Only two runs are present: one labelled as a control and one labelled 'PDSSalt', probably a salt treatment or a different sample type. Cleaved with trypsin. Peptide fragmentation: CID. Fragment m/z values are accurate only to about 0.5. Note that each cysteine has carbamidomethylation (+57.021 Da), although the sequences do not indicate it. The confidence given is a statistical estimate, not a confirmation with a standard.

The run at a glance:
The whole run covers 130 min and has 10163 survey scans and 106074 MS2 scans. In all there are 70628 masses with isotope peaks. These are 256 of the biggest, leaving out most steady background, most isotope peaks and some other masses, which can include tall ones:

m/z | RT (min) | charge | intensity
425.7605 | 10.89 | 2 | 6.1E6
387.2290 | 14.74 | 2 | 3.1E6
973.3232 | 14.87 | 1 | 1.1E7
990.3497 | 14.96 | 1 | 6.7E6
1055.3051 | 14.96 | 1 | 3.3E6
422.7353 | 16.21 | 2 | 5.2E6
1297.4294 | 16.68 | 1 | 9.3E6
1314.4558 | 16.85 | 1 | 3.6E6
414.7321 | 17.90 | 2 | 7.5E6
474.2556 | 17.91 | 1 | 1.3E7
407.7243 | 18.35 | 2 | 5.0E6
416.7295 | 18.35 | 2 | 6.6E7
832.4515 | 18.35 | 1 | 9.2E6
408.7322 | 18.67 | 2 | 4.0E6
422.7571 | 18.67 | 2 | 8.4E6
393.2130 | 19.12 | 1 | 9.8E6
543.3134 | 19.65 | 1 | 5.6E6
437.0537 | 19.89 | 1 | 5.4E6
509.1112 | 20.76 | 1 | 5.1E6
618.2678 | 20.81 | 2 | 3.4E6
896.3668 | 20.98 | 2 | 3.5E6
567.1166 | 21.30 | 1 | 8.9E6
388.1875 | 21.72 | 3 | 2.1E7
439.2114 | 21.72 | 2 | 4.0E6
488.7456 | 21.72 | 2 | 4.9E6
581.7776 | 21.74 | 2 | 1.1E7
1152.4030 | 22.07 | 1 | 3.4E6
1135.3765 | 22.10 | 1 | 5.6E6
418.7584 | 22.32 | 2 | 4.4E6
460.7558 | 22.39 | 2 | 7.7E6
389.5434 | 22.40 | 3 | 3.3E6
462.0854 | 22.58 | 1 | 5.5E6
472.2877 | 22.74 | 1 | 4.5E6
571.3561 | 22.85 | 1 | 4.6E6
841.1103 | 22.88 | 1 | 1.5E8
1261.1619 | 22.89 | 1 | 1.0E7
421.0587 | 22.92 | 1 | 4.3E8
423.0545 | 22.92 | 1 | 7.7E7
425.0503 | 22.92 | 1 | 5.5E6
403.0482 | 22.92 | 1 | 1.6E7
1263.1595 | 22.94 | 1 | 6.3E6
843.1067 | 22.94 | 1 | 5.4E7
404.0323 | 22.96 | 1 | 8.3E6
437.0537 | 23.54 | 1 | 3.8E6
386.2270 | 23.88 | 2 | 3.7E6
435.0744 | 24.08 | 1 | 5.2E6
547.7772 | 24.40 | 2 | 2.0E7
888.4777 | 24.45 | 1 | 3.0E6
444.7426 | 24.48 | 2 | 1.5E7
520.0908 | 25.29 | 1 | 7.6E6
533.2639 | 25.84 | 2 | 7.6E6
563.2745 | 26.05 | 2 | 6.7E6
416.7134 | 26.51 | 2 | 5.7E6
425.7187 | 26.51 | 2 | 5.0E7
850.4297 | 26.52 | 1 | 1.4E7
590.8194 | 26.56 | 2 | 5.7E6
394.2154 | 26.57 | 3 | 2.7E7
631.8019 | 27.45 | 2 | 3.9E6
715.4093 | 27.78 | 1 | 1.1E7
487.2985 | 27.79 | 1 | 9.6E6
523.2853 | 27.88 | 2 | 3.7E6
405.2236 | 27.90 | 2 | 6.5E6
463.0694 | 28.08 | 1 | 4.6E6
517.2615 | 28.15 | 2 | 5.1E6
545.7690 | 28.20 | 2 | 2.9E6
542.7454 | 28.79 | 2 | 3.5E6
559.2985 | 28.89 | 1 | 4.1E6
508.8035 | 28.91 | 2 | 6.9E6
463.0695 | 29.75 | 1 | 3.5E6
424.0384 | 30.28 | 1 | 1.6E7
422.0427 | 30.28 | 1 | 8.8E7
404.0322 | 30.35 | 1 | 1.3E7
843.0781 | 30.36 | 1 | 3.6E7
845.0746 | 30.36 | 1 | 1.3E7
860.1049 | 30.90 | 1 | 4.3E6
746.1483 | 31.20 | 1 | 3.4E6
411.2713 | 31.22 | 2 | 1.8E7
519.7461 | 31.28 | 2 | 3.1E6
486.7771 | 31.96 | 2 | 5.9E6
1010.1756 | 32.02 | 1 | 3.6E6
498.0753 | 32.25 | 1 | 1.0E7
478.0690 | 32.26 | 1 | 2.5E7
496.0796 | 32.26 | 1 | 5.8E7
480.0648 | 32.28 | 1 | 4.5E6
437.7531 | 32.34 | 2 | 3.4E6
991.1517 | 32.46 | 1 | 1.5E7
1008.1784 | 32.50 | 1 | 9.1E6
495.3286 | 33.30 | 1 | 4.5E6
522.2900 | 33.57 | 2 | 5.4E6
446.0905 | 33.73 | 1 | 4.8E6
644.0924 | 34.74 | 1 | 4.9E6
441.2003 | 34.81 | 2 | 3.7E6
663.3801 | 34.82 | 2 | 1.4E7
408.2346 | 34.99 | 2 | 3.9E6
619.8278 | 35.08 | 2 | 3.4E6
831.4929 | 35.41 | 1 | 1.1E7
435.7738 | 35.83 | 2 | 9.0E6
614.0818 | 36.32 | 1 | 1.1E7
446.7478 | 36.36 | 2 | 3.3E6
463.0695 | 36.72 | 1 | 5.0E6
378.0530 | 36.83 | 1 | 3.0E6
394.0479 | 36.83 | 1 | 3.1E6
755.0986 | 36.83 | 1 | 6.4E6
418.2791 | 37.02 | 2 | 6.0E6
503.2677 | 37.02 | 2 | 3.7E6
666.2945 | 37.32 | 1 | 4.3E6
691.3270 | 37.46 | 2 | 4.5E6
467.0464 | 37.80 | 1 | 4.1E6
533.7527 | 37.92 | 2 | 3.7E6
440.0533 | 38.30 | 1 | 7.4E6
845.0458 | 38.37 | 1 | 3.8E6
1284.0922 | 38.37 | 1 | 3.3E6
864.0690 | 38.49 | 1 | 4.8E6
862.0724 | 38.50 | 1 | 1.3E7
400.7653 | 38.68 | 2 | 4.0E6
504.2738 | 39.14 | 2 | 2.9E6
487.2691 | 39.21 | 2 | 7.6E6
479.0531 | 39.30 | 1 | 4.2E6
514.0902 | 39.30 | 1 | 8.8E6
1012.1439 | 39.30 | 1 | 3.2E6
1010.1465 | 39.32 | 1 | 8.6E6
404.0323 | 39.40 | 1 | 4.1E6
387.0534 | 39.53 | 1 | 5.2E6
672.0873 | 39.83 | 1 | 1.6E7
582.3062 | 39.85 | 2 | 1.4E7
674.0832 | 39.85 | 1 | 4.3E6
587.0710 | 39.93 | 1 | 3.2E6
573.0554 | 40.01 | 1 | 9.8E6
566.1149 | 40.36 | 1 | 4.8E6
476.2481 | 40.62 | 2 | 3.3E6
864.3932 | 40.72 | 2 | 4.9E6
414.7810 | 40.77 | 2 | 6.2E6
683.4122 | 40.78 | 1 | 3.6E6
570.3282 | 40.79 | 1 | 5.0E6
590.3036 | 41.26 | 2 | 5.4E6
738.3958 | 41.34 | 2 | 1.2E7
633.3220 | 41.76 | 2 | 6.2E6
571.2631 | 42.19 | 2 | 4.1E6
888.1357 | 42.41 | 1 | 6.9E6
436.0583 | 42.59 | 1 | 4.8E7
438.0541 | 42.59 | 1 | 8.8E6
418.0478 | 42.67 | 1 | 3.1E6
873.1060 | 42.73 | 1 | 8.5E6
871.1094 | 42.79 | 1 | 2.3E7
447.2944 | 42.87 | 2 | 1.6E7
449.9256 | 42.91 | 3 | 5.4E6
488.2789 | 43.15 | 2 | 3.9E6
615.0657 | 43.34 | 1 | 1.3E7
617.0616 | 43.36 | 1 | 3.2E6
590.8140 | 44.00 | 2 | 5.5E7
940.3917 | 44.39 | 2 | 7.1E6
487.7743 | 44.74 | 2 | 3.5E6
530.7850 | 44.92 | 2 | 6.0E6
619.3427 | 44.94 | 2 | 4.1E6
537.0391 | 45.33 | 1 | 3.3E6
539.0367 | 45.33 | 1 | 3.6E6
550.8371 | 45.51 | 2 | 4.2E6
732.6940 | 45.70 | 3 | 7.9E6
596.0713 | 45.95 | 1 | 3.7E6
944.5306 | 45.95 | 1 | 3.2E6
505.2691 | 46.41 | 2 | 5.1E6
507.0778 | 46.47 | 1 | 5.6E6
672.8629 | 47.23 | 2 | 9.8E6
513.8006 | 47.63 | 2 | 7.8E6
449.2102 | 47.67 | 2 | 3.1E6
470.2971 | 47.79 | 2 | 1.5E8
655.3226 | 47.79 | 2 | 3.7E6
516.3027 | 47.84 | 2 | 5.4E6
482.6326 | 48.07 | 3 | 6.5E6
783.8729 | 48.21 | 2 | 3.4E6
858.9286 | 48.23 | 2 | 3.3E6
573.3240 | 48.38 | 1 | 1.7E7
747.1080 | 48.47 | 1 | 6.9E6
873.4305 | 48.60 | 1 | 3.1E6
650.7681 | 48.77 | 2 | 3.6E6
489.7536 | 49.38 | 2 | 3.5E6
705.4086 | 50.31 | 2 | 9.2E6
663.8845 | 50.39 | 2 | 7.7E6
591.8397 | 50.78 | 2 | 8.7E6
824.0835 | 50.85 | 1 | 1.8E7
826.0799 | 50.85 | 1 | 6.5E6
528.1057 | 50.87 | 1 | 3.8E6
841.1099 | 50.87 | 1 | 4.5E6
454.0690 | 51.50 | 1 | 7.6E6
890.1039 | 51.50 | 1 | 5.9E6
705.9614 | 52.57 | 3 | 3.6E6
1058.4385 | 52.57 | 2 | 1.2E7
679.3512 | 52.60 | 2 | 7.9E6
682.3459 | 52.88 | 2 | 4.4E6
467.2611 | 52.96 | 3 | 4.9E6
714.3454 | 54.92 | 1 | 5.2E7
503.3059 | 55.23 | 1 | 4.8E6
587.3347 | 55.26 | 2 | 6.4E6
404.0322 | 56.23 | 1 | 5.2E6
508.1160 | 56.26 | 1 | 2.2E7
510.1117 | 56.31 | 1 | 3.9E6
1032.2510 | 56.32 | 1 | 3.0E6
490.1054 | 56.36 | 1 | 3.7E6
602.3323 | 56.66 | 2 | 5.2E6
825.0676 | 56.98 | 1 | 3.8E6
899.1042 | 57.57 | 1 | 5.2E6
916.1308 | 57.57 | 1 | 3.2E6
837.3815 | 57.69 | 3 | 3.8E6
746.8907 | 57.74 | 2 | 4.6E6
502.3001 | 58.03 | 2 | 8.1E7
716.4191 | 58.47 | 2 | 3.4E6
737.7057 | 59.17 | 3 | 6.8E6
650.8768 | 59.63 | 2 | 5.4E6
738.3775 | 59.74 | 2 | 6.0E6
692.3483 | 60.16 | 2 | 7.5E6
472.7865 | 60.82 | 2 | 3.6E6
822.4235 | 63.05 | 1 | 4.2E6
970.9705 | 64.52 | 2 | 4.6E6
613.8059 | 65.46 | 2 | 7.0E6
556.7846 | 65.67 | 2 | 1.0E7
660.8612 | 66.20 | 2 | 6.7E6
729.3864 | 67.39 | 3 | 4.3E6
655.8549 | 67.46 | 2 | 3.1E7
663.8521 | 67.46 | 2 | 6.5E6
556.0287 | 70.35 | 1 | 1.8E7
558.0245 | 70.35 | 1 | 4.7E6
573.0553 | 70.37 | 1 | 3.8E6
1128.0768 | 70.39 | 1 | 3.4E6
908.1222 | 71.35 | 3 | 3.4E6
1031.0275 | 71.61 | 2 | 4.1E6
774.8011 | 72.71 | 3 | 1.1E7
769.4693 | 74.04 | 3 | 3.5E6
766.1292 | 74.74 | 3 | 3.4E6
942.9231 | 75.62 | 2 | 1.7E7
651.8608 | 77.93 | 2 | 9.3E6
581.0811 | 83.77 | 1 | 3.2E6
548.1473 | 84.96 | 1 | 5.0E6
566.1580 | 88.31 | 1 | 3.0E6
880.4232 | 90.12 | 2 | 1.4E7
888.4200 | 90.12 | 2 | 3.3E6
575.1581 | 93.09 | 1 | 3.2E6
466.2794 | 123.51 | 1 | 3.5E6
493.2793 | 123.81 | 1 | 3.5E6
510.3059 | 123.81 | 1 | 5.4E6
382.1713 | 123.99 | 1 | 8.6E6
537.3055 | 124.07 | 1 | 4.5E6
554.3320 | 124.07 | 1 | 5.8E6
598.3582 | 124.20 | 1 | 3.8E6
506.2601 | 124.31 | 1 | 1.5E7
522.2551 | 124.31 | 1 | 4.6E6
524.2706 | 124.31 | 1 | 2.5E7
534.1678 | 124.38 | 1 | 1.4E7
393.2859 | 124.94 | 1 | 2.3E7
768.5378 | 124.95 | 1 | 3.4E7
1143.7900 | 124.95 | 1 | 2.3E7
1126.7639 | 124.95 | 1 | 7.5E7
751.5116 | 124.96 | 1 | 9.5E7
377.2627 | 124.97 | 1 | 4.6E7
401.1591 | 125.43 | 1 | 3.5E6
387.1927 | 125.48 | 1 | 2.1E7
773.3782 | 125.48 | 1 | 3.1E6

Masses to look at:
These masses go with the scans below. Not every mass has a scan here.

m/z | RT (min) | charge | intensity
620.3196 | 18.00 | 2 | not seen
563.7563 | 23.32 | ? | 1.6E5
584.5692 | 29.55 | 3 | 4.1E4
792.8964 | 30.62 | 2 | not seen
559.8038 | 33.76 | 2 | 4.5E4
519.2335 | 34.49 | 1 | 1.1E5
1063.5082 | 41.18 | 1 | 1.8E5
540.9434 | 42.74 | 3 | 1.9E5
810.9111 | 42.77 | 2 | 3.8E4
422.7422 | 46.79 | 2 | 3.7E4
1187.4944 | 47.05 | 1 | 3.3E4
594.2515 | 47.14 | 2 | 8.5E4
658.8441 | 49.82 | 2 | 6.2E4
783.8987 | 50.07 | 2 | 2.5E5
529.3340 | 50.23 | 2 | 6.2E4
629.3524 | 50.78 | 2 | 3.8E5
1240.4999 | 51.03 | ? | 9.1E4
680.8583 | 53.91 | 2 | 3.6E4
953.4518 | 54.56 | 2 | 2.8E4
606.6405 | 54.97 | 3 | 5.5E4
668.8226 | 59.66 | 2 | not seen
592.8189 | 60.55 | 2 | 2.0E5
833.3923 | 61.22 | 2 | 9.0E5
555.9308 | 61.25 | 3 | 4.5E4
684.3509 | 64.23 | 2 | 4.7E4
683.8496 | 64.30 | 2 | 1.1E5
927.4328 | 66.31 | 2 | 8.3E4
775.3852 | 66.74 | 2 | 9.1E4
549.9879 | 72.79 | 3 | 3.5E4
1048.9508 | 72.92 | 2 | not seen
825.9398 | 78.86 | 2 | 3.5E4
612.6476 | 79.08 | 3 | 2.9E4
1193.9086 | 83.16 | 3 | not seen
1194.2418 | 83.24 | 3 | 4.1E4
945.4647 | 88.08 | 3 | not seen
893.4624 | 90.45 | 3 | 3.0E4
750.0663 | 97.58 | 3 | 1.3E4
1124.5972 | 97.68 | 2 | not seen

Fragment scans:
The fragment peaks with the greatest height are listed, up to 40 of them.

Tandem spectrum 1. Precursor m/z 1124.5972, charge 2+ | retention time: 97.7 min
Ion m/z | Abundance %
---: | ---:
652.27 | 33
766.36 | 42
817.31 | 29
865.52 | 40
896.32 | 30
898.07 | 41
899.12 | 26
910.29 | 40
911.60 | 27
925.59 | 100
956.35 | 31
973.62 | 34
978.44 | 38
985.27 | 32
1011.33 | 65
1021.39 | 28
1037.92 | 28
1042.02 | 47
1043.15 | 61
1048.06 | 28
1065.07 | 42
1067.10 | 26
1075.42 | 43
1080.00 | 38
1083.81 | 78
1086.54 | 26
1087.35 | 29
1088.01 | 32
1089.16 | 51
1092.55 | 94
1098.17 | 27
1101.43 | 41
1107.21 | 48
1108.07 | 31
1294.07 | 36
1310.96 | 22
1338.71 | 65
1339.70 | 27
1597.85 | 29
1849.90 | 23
Matches:
1. GVIEPISDVFVNLVNADFTAK | 90%
Ions assigned:
652.27  y6
766.36  y7
865.52  y8
978.44  y9
1092.55  y10
1338.71  y12
1849.90  y17
925.59  y17^2
1087.35  y20-H2O^2
1339.70  y12 iso1

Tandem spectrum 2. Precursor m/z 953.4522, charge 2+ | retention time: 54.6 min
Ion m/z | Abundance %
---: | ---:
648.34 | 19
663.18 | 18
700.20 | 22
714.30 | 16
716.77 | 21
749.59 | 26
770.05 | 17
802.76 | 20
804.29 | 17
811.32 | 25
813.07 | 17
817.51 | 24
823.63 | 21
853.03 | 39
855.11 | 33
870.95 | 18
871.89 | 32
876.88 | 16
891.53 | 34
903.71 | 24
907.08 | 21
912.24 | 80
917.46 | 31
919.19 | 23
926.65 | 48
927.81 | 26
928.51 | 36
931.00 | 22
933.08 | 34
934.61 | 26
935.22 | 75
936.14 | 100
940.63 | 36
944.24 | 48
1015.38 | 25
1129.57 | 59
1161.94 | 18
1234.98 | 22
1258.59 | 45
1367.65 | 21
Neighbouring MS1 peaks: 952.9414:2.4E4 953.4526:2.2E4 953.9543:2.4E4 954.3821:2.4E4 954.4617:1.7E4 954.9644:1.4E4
Matches:
1. CVGAFLEGGSPDENAAIAK | 90%
Ions assigned:
928.51  y9
1015.38  y10
1129.57  y12
1258.59  y13
648.34  b6
891.53  b9
944.24  prec-H2O^2

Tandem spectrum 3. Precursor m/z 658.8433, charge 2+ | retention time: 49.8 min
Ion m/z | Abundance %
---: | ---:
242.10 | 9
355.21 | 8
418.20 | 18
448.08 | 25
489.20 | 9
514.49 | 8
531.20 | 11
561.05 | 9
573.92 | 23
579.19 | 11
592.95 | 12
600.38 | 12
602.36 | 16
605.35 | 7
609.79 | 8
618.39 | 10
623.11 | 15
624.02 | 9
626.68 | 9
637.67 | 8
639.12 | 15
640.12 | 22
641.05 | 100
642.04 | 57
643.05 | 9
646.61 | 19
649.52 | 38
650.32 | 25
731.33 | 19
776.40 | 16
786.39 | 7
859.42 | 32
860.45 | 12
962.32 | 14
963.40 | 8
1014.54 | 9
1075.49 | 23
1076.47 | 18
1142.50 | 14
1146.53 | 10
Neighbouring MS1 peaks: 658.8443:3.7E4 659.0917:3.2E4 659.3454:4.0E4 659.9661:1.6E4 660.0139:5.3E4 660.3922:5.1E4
Matches:
1. AVSSLQEALDGAR | 99%
Ions assigned:
418.20  y4
531.20  y5
602.36  y6
731.33  y7
859.42  y8
1146.53  y11
573.92  y11^2
786.39  b8
1014.54  b10
1142.50  b12
649.52  prec-H2O^2
860.45  y8 iso1

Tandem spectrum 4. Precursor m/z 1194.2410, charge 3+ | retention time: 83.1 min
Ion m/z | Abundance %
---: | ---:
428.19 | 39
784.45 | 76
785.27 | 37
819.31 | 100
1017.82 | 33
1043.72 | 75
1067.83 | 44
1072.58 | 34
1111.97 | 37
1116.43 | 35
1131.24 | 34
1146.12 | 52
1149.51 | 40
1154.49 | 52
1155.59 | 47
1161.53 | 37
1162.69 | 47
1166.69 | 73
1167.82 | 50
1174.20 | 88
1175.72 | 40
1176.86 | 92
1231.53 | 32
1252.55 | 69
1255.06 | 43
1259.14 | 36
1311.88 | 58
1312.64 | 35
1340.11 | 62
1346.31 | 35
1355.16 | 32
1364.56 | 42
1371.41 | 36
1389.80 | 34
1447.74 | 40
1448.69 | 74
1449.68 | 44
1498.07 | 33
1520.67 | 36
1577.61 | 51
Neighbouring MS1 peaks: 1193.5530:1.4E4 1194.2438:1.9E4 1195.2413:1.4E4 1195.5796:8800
Matches:
1. GPASSSNAFPGVAFGDTTVIDDALTETSSPTSAPVGR via the M+1 peak | 60%
Ions assigned:
428.19  y4
784.45  y8
1255.06  y25^2
819.31  b9
1072.58  b12
1311.88  b27^2
1355.16  b28^2
1498.07  b31^2
1346.31  b28-H2O^2
1389.80  b29-H2O^2
785.27  y8 iso1

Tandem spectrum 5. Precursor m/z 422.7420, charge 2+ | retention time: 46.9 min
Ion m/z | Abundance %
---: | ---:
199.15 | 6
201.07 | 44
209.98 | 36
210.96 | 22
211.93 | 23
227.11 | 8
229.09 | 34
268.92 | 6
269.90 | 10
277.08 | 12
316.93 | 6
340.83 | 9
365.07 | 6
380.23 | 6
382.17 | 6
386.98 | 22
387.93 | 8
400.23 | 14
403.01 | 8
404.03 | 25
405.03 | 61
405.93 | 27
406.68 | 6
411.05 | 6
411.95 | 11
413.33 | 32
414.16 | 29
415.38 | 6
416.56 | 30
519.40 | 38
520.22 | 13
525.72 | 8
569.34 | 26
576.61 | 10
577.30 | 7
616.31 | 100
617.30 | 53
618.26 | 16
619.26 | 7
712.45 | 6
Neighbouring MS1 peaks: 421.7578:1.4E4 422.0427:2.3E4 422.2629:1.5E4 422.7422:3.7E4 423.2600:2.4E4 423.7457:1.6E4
Matches: unidentified

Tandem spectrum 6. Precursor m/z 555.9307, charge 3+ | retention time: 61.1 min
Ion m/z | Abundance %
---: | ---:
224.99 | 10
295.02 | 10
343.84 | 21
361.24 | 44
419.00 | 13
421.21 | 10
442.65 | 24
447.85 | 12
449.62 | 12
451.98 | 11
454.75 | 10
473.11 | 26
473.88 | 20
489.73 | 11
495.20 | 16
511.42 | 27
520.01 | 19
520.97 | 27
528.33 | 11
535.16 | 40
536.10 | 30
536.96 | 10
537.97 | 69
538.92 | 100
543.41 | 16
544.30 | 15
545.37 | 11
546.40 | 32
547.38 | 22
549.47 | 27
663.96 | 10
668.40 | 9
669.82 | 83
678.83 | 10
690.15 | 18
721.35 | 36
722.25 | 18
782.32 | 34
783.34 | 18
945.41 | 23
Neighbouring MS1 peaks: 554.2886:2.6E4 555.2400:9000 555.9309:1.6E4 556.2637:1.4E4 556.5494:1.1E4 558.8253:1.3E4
Matches:
1. FYAISAEYPEFSNK | 60%
Ions assigned:
721.35  y6
361.24  y6^2
442.65  y7^2
782.32  b7
945.41  b8
473.11  b8^2
495.20  y4 or b4
722.25  y6 iso1
783.34  b7 iso1

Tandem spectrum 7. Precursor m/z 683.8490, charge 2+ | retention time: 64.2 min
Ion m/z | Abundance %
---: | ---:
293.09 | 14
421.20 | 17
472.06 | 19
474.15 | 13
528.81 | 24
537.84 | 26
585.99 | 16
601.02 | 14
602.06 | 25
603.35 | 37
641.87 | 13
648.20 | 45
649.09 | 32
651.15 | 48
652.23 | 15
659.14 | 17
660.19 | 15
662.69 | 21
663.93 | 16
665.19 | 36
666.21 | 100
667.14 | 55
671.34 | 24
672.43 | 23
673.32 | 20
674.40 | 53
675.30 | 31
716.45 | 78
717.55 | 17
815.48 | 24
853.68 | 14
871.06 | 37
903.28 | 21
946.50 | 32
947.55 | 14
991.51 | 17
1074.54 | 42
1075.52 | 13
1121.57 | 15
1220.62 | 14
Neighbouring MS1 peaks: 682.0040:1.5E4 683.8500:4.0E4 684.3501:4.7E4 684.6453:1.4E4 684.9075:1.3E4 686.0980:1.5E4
Matches:
1. YEQMVLEDLVK | 99%
Ions assigned:
603.35  y5
716.45  y6
815.48  y7
946.50  y8
1074.54  y9
537.84  y9^2
293.09  b2
421.20  b3
651.15  b5
1121.57  b9
1220.62  b10
528.81  y9-H2O^2
474.15  y4 or y8^2
674.40  prec-H2O^2
652.23  b5 iso1
717.55  y6 iso1
947.55  y8 iso1
1075.52  y9 iso1

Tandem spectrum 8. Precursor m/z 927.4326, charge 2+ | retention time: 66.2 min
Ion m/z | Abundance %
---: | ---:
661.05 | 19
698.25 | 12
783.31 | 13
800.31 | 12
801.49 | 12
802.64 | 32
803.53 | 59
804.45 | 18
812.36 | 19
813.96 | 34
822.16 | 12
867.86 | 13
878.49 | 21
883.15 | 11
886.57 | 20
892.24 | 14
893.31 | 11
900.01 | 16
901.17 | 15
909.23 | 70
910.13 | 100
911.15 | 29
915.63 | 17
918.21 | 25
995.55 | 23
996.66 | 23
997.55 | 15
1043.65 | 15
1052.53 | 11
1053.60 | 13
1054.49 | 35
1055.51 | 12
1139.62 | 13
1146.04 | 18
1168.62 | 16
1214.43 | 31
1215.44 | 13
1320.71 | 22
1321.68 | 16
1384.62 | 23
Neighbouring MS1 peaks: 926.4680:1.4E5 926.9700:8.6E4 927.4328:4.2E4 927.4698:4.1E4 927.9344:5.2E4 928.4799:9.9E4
Matches:
1. NILEGLCGNANSSYWR | 99%
Ions assigned:
698.25  y5
812.36  y6
1054.49  y9
1214.43  y10
1384.62  y12
813.96  y14^2
800.31  b7
783.31  b7-NH3
1055.51  y9 iso1
1215.44  y10 iso1

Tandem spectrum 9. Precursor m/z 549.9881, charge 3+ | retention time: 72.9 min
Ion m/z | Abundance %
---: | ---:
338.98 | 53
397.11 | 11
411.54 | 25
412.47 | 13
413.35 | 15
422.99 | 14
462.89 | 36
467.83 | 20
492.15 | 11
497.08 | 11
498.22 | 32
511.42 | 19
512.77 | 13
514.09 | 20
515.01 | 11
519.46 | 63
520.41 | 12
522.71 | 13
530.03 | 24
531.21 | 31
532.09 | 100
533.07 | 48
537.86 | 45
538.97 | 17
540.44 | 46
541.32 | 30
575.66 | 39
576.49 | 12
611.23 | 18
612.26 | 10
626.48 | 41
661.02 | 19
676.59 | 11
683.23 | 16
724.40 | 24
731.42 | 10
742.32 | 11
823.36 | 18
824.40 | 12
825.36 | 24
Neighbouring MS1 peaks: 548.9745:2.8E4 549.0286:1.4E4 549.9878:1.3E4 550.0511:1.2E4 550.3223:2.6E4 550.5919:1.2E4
Matches:
1. RVVMPLEVILTSYK | 90%
Ions assigned:
397.11  y3
498.22  y4
611.23  y5
724.40  y6
823.36  y7
825.36  b7
413.35  b7^2
462.89  b8^2
519.46  b9^2
575.66  b10^2
626.48  b11^2
742.32  b13-H2O^2
824.40  y7 iso1

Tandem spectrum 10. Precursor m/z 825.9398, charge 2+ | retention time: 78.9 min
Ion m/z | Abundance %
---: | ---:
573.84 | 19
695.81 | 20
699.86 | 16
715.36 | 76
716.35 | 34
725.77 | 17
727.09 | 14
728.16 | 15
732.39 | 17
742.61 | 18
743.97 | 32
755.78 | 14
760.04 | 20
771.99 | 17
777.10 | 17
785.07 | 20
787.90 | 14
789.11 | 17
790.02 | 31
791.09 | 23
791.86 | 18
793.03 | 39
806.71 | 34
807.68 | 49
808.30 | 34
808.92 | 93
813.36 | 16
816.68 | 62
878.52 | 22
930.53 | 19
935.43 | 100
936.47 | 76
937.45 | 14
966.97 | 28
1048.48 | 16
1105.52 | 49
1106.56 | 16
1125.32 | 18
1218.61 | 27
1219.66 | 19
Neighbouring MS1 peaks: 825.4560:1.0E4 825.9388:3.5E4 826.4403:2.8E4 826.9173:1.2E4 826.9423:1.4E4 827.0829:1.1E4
Matches:
1. FDGILGLGYPDISVGK | 90%
Ions assigned:
715.36  y7
878.52  y8
935.43  y9
1048.48  y10
1105.52  y11
1218.61  y12
816.68  prec-H2O^2
1106.56  y11 iso1
1219.66  y12 iso1

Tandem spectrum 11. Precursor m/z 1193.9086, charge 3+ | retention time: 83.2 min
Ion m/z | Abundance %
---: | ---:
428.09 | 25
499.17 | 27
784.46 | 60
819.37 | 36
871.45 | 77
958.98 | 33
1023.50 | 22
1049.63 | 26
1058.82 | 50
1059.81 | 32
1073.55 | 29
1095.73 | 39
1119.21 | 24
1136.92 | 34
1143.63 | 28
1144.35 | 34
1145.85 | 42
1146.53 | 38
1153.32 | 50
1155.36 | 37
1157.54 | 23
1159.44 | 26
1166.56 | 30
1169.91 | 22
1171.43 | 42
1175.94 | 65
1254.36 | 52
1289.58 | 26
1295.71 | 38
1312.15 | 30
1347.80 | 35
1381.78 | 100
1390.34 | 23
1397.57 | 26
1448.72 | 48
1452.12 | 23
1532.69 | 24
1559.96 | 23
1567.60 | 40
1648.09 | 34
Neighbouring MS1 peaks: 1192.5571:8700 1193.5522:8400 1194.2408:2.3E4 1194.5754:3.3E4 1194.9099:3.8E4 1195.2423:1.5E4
Matches:
1. GPASSSNAFPGVAFGDTTVIDDALTETSSPTSAPVGR | 90%
Ions assigned:
499.17  y5
784.46  y8
871.45  y9
1289.58  y13
1145.85  y23^2
819.37  b9
1143.63  b13
1347.80  b15
1146.53  b24^2
1532.69  b32-H2O^2 or b32-NH3^2

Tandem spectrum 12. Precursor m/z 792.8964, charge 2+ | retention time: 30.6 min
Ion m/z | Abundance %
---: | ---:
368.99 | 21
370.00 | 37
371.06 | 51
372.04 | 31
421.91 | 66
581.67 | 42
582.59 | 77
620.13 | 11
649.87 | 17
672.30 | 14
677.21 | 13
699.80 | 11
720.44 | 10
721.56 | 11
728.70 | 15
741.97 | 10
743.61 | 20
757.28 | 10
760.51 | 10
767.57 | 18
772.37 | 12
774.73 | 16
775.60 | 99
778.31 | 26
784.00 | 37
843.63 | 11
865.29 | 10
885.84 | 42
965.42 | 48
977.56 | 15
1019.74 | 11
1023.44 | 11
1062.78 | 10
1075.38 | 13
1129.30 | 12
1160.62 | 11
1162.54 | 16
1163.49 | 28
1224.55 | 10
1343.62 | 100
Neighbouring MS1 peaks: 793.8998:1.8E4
Matches:
1. IQSQYTSGASSISQK | 90%
Ions assigned:
720.44  y7
965.42  y10
1343.62  y13
672.30  y13^2
620.13  b5
721.56  b6
865.29  b8
1023.44  b10
784.00  prec-H2O^2

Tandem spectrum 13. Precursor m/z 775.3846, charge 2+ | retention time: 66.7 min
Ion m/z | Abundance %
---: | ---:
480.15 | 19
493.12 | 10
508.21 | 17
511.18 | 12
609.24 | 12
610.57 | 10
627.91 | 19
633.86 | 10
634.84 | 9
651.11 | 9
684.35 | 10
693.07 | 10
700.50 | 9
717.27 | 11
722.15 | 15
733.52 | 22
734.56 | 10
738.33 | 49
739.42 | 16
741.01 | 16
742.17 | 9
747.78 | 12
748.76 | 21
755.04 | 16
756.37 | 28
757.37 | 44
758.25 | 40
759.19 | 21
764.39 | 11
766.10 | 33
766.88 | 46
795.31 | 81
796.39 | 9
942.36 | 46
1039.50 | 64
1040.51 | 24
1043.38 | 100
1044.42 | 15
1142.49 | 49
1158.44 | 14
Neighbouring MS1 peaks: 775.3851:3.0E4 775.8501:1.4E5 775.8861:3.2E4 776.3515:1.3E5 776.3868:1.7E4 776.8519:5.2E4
Matches:
1. [-17.0265]-QAITNPQNTFFGTK | 90%
Ions assigned:
700.50  y6
942.36  y8
1039.50  y9
627.91  y11^2
684.35  y12^2
511.18  b5
493.12  b5-H2O
766.10  prec-H2O^2
1040.51  y9 iso1

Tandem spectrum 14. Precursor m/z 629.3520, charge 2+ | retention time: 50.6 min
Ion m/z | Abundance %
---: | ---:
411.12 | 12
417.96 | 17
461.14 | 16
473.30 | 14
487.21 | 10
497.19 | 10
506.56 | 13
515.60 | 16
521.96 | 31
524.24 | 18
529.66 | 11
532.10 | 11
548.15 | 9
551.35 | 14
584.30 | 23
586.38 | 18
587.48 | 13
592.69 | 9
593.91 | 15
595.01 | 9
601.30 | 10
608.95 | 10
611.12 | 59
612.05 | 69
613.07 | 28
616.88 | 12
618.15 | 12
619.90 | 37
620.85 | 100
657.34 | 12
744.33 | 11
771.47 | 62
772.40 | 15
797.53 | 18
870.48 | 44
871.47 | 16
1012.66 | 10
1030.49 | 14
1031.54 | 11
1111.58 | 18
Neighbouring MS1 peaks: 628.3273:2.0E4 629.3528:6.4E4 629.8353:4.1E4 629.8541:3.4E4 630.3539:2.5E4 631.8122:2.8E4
Matches:
1. VGACVNALNLVK | 99%
Ions assigned:
473.30  y4
586.38  y5
657.34  y6
771.47  y7
870.48  y8
1030.49  y9
551.35  y10^2
487.21  b5
601.30  b6
1012.66  b10
1111.58  b11
584.30  b6-NH3
619.90  prec-H2O^2
772.40  y7 iso1
871.47  y8 iso1
1031.54  y9 iso1

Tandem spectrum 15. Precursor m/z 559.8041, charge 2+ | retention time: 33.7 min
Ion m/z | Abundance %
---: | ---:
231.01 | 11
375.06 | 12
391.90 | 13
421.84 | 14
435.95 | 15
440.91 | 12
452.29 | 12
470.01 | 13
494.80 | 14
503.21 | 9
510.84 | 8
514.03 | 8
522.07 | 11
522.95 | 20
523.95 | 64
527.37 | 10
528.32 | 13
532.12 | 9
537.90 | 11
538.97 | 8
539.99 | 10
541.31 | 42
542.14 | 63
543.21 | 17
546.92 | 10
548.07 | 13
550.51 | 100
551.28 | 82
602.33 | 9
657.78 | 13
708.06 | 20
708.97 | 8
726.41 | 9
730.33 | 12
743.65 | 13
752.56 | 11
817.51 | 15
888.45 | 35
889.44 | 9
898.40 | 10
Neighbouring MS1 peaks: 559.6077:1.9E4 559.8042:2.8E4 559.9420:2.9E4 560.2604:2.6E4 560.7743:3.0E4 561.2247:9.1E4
Matches:
1. MVASGAVNTLR | 95%
Ions assigned:
503.21  y4
602.33  y5
817.51  y8
888.45  y9
231.01  b2
730.33  b8 or y7
550.51  prec-H2O^2
889.44  y9 iso1

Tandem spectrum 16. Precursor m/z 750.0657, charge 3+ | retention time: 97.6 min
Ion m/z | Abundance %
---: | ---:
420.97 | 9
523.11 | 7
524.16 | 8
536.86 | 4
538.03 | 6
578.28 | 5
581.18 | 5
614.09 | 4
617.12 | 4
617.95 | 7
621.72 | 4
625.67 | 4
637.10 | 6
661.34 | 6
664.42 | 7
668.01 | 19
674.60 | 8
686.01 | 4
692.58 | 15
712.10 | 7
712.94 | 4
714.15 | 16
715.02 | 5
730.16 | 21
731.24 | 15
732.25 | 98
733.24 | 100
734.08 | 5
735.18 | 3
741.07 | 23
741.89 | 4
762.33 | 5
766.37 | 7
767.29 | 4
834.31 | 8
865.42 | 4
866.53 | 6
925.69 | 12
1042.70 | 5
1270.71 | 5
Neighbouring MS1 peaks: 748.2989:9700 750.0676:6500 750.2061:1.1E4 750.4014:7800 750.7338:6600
Same neutral mass as scan 1, in a different charge state and at about the same time. The peaks in common include scan 1's y7, y8 and y17^2.
Matches:
1. GVIEPISDVFVNLVNADFTAK | 90%
Ions assigned:
581.18  y5
766.37  y7
865.42  y8
925.69  y17^2
1270.71  b12
692.58  b13^2
834.31  b16^2
733.24  b14-H2O^2
1042.70  b20-H2O^2

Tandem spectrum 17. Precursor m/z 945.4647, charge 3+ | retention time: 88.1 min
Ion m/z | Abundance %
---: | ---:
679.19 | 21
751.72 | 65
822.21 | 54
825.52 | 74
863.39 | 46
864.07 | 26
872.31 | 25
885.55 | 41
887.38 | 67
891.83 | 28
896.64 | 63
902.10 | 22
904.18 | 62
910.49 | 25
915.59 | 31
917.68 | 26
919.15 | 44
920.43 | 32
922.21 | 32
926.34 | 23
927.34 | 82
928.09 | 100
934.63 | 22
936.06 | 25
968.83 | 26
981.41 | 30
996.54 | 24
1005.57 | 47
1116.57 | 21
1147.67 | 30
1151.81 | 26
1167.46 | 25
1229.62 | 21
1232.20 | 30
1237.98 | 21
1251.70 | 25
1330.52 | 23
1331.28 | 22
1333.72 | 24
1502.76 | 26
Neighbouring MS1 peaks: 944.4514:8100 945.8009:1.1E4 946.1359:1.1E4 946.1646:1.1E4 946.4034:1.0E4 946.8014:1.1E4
Matches:
1. DLFHAVQIAGVLGCSVDAGVYDDVASR | 90%
Ions assigned:
825.52  y7
981.41  y9
1167.46  y11
920.43  y18^2
1151.81  b11
927.34  b18^2
1005.57  b20^2
1251.70  b24^2
996.54  b20-H2O^2
891.83  y17^2 or b17^2

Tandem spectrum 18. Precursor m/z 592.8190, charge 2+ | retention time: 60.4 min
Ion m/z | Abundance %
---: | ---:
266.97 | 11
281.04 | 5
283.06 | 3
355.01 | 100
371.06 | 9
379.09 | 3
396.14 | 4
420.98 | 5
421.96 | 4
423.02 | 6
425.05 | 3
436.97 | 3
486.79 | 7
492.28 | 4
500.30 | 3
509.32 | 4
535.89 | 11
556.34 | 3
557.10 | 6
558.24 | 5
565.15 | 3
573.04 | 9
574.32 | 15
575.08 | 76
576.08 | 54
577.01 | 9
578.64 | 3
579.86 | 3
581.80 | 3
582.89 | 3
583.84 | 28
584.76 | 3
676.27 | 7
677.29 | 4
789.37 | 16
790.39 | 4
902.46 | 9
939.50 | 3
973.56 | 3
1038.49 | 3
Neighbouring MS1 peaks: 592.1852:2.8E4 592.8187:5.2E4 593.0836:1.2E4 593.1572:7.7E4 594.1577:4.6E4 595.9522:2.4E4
Matches:
1. NPALLDWEVK | 99%
Ions assigned:
676.27  y5
789.37  y6
902.46  y7
973.56  y8
535.89  y9^2
283.06  b3
396.14  b4
509.32  b5
939.50  b8
1038.49  b9
379.09  b4-NH3
492.28  b5-NH3
583.84  prec-H2O^2
677.29  y5 iso1
790.39  y6 iso1

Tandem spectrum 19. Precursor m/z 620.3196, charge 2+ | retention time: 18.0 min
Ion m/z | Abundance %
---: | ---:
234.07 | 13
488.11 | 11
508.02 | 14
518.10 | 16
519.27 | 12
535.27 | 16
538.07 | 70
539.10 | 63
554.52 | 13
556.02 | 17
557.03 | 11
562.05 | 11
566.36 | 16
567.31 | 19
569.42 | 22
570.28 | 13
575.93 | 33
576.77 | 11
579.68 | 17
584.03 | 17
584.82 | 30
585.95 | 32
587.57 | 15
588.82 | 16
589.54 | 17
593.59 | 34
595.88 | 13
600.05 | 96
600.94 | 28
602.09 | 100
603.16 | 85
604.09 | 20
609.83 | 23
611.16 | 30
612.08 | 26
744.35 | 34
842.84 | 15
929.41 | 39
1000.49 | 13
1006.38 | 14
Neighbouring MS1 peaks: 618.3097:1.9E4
Matches:
1. APAAGGAAAPAAESK | 99%
Ions assigned:
234.07  y2
602.09  y6
744.35  y8
929.41  y11
1000.49  y12
584.82  y14^2
567.31  b8
1006.38  b13
488.11  y5-NH3
611.16  prec-H2O^2

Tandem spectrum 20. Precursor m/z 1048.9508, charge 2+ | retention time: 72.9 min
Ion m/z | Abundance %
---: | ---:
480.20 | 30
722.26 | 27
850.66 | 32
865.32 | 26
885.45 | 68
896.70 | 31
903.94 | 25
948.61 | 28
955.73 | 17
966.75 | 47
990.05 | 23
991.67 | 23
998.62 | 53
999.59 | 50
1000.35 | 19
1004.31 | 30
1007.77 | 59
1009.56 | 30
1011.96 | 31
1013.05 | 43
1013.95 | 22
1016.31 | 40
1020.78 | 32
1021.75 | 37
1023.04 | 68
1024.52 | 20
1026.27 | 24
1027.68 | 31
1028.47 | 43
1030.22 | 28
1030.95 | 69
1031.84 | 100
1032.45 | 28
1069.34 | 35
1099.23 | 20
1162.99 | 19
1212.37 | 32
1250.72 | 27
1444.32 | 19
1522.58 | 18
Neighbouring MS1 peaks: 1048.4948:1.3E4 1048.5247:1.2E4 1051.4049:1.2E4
Matches:
1. CLSEYDMEAIYFDEGVR | 90%
Ions assigned:
722.26  y6
885.45  y7
998.62  y8
1069.34  y9
1028.47  b8
1099.23  b9
1212.37  b10
1522.58  b12

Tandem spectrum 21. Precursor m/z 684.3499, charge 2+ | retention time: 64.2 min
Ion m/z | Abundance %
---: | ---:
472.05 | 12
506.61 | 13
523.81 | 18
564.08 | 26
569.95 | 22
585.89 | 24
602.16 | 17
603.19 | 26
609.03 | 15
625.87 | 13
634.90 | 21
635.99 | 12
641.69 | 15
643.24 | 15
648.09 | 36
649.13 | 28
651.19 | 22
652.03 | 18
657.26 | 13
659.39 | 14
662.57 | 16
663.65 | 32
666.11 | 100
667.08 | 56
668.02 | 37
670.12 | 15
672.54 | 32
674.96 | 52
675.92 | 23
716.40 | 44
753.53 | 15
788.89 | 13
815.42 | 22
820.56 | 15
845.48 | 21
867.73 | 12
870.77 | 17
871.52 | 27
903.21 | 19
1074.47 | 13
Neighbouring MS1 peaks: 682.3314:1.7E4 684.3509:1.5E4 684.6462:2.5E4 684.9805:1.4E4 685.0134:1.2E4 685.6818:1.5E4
Matches:
1. YEQMVLEDLVK via the M+1 peak | 98%
Ions assigned:
603.19  y5
716.40  y6
815.42  y7
1074.47  y9
651.19  b5
674.96  prec-H2O^2

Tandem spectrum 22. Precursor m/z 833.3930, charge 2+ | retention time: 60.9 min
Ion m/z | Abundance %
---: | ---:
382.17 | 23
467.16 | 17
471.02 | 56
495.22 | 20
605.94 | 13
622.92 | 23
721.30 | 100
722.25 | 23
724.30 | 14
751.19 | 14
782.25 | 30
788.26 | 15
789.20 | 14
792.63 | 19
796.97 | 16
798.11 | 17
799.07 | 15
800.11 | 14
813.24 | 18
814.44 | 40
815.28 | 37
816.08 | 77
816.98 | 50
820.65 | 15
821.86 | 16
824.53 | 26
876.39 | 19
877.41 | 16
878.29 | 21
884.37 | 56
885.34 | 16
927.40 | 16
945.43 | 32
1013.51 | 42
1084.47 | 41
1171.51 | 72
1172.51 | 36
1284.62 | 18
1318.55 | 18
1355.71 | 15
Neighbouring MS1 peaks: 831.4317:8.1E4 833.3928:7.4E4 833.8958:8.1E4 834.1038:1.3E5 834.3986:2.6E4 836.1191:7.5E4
Matches:
1. FYAISAEYPEFSNK | 99%
Ions assigned:
721.30  y6
884.37  y7
1013.51  y8
1084.47  y9
1171.51  y10
1284.62  y11
1355.71  y12
382.17  b3
782.25  b7
945.43  b8
1318.55  b11
927.40  b8-H2O
467.16  a4
495.22  y4 or b4
824.53  prec-H2O^2
722.25  y6 iso1
885.34  y7 iso1
1172.51  y10 iso1

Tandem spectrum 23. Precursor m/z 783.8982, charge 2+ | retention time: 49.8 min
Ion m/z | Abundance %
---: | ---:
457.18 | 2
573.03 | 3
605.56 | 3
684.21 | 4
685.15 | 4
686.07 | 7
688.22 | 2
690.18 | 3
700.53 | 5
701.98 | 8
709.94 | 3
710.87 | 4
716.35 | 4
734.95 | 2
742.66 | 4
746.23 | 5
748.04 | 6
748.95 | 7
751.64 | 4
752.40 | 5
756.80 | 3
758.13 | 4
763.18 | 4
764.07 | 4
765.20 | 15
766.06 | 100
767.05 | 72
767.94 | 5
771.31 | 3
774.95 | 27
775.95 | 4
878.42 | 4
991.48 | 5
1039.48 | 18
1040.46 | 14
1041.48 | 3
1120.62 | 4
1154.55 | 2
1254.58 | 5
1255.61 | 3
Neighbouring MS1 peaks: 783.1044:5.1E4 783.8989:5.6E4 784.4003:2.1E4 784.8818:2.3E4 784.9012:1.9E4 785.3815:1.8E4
Matches:
1. QAITNPQNTFFGTK | 90%
Ions assigned:
700.53  y6
1039.48  y9
1254.58  y11
774.95  prec-H2O^2
1040.46  y9 iso1
1255.61  y11 iso1

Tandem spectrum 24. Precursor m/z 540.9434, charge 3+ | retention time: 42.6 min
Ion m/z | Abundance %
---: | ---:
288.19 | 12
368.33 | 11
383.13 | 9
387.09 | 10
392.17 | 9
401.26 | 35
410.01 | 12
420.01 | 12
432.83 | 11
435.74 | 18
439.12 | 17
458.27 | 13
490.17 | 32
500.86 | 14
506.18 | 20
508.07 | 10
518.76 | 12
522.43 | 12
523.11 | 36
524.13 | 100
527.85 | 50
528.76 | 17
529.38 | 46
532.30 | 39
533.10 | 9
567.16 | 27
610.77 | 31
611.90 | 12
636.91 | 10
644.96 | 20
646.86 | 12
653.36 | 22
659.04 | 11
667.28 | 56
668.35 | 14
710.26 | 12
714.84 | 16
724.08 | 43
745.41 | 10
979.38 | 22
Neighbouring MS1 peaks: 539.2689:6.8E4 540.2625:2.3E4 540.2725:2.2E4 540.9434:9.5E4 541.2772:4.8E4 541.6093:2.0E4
Matches:
1. THCPAPAEDIQILR | 99%
Ions assigned:
288.19  y2
401.26  y3
529.38  y4
527.85  y9^2
567.16  b5
368.33  b7^2
432.83  b8^2
979.38  b9
490.17  b9^2
610.77  b11^2
667.28  b12^2
724.08  b13^2
714.84  b13-H2O^2

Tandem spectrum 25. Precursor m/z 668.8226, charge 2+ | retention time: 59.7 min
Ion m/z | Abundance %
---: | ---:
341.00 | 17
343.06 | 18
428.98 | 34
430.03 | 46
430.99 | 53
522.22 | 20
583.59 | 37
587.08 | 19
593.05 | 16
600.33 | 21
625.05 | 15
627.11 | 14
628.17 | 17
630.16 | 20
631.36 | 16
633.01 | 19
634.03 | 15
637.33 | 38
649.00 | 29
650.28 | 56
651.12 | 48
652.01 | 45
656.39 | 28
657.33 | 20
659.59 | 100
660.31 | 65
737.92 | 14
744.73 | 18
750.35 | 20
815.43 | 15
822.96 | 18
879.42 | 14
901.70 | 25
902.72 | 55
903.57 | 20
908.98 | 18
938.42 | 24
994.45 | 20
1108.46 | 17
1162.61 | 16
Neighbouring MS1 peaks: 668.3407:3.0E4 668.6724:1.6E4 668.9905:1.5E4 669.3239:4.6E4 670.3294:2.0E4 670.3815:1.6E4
Matches:
1. GLTADEIDEAFR | 99%
Ions assigned:
522.22  y4
637.33  y5
750.35  y6
879.42  y7
994.45  y8
583.59  y10^2
343.06  b4
815.43  b8
1162.61  b11
659.59  prec-H2O^2

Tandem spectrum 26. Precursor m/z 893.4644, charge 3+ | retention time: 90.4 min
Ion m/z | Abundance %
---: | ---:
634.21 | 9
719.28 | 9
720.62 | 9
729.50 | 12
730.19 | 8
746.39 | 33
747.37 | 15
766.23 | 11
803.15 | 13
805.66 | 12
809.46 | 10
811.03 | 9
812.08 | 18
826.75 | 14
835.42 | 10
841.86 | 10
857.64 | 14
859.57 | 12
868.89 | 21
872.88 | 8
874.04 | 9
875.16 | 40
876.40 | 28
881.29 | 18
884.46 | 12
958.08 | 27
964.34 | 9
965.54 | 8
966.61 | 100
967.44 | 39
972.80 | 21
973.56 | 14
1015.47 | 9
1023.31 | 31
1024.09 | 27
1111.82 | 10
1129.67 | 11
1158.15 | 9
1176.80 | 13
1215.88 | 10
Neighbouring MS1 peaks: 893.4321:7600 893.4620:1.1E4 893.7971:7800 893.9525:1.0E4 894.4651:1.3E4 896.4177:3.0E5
Matches:
1. LDQYLLPVIQGSFENIQAEVGSEK via the M+1 peak | 90%
Ions assigned:
719.28  y7
812.08  y15^2
868.89  y16^2
966.61  y18^2
1023.31  y19^2
746.39  b6
1015.47  b18^2
1129.67  b20^2
1158.15  b21^2
859.57  b15^2 or y16-H2O^2
747.37  b6 iso1

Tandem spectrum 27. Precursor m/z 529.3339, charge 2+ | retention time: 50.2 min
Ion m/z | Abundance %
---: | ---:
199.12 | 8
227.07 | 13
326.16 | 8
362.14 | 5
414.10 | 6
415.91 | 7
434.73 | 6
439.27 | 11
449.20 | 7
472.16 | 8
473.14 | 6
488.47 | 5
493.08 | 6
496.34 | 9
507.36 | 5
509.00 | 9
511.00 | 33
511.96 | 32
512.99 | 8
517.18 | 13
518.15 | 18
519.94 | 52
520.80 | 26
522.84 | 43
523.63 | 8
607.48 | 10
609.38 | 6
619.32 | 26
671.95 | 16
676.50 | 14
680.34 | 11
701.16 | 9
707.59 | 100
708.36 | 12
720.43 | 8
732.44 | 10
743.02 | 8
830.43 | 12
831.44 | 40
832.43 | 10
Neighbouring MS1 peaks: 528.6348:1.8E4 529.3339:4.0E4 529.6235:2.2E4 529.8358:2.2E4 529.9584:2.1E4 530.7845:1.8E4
Matches:
1. IIVLGLSSGAK | 99%
Ions assigned:
362.14  y4
449.20  y5
619.32  y7
732.44  y8
831.44  y9
227.07  b2
326.16  b3
439.27  b4
496.34  b5
609.38  b6
199.12  a2
519.94  prec-H2O^2
832.43  y9 iso1

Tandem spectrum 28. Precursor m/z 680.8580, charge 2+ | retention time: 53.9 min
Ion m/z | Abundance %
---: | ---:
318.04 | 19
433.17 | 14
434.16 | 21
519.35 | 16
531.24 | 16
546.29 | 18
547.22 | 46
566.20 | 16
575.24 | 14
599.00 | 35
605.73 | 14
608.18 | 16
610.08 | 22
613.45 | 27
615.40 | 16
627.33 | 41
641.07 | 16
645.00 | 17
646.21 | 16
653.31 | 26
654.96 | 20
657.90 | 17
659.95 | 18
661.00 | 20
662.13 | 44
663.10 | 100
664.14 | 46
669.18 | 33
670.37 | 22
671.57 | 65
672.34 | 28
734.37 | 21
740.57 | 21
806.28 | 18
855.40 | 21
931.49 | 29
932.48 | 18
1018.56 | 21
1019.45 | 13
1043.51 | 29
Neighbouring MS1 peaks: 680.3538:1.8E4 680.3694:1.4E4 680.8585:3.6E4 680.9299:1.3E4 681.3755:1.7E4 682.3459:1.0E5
Matches:
1. AAAEYDLPLVGNK | 99%
Ions assigned:
318.04  y3
627.33  y6
740.57  y7
855.40  y8
1018.56  y9
610.08  y11^2
734.37  b7
1043.51  b10
671.57  prec-H2O^2
1019.45  y9 iso1

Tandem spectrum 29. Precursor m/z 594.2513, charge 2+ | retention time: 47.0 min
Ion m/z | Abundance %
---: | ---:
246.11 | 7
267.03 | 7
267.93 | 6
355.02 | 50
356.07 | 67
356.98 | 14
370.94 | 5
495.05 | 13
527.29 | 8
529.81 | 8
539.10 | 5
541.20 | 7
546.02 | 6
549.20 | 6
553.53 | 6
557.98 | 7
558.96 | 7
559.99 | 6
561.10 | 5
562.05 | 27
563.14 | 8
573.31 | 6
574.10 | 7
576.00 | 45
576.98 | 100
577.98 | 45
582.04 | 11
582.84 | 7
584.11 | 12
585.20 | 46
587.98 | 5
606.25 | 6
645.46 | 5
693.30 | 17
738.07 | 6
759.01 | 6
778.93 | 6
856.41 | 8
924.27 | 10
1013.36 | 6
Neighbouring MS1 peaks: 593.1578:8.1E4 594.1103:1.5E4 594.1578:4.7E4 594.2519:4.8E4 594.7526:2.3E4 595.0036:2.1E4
Matches:
1. [+42.0106]-SSDYSSSWAR | 99%
Ions assigned:
246.11  y2
606.25  y5
693.30  y6
856.41  y7
529.81  y9^2
495.05  b4
582.04  b5
1013.36  b9
924.27  b8-H2O
585.20  prec-H2O^2

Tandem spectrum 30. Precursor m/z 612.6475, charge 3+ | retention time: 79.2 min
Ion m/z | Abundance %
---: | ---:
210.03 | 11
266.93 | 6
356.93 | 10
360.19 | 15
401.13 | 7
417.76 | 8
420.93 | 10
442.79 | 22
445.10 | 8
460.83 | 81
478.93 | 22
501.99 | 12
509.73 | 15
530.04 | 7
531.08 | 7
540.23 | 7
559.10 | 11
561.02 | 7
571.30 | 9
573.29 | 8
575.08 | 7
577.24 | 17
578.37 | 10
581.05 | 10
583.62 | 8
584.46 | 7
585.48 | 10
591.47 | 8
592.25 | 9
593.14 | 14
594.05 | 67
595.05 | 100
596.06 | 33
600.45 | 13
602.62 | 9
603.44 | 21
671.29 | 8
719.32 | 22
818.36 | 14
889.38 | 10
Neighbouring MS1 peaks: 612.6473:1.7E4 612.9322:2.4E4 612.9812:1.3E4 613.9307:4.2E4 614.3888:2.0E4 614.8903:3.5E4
Matches:
1. SGGDQILFALDPATQFR | 90%
Ions assigned:
719.32  y6
360.19  y6^2
417.76  y7^2
509.73  y9^2
583.62  y10^2
445.10  b5
671.29  b7
818.36  b8
889.38  b9
501.99  b10^2
559.10  b11^2
540.23  b6-H2O

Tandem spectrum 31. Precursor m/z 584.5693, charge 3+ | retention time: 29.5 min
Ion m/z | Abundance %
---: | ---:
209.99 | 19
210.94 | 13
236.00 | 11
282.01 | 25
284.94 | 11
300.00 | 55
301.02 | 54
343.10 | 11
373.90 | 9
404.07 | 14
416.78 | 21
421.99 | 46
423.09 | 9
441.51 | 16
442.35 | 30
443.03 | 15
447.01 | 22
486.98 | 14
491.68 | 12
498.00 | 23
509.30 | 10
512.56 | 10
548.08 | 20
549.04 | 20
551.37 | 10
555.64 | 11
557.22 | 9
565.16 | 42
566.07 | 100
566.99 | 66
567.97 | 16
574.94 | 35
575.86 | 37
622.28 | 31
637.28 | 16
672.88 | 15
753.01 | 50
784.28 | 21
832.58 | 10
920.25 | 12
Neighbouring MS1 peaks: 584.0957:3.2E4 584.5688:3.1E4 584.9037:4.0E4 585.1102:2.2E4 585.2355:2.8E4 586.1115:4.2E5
Matches:
1. SCCPHDYPICDTAR | 99%
Ions assigned:
622.28  y5
672.88  y11^2
753.01  y12^2
920.25  b7
509.30  b8^2
566.07  b9^2
416.78  y7^2 or y10^3
555.64  y9^2 or y13^3
832.58  y7 or y13^2

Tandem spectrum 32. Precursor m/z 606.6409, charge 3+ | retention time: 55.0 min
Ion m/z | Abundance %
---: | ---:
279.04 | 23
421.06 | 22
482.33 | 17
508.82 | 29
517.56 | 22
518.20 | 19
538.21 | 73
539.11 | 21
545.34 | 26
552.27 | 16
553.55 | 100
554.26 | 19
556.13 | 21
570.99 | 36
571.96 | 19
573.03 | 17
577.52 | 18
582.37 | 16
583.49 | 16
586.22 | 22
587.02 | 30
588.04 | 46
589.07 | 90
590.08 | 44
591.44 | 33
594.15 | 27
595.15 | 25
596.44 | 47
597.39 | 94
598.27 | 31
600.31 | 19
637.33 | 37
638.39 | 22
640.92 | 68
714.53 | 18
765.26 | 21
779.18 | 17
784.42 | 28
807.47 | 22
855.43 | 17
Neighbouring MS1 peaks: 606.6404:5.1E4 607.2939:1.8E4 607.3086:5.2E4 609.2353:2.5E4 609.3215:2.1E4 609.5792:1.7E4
Matches:
1. FLKEDTTQAFVFTDR | 99%
Ions assigned:
538.21  y4
637.33  y5
784.42  y6
855.43  y7
518.20  b4
482.33  b8^2
591.44  b10^2
640.92  b11^2
714.53  b12^2
765.26  b13^2
508.82  b9-H2O^2
582.37  b10-H2O^2
539.11  y4 iso1

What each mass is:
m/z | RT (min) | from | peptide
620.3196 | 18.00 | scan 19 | APAAGGAAAPAAESK
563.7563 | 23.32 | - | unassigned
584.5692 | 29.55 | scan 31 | SCCPHDYPICDTAR
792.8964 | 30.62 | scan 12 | IQSQYTSGASSISQK
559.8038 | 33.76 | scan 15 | MVASGAVNTLR
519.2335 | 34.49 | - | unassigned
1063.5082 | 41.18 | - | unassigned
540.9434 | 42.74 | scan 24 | THCPAPAEDIQILR
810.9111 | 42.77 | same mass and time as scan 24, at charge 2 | THCPAPAEDIQILR
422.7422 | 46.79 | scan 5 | unassigned
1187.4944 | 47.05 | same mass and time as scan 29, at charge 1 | [+42.0106]-SSDYSSSWAR
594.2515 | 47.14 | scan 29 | [+42.0106]-SSDYSSSWAR
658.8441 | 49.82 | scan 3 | AVSSLQEALDGAR
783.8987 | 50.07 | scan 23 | QAITNPQNTFFGTK
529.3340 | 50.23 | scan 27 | IIVLGLSSGAK
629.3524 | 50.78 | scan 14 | VGACVNALNLVK
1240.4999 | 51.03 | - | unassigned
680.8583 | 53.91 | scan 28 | AAAEYDLPLVGNK
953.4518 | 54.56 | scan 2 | CVGAFLEGGSPDENAAIAK
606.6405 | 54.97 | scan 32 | FLKEDTTQAFVFTDR
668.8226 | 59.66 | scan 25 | GLTADEIDEAFR
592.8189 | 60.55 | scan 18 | NPALLDWEVK
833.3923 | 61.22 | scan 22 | FYAISAEYPEFSNK
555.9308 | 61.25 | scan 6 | FYAISAEYPEFSNK (uncertain)
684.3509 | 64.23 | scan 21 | YEQMVLEDLVK via the M+1 peak
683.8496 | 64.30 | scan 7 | YEQMVLEDLVK
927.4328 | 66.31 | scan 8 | NILEGLCGNANSSYWR
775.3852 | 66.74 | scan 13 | [-17.0265]-QAITNPQNTFFGTK
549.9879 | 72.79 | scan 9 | RVVMPLEVILTSYK
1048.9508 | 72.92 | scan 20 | CLSEYDMEAIYFDEGVR
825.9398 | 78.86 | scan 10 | FDGILGLGYPDISVGK
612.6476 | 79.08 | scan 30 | SGGDQILFALDPATQFR
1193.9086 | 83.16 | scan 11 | GPASSSNAFPGVAFGDTTVIDDALTETSSPTSAPVGR
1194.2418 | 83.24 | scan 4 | GPASSSNAFPGVAFGDTTVIDDALTETSSPTSAPVGR via the M+1 peak (uncertain)
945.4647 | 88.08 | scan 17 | DLFHAVQIAGVLGCSVDAGVYDDVASR
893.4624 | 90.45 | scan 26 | LDQYLLPVIQGSFENIQAEVGSEK via the M+1 peak
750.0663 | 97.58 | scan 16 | GVIEPISDVFVNLVNADFTAK
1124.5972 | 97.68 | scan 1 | GVIEPISDVFVNLVNADFTAK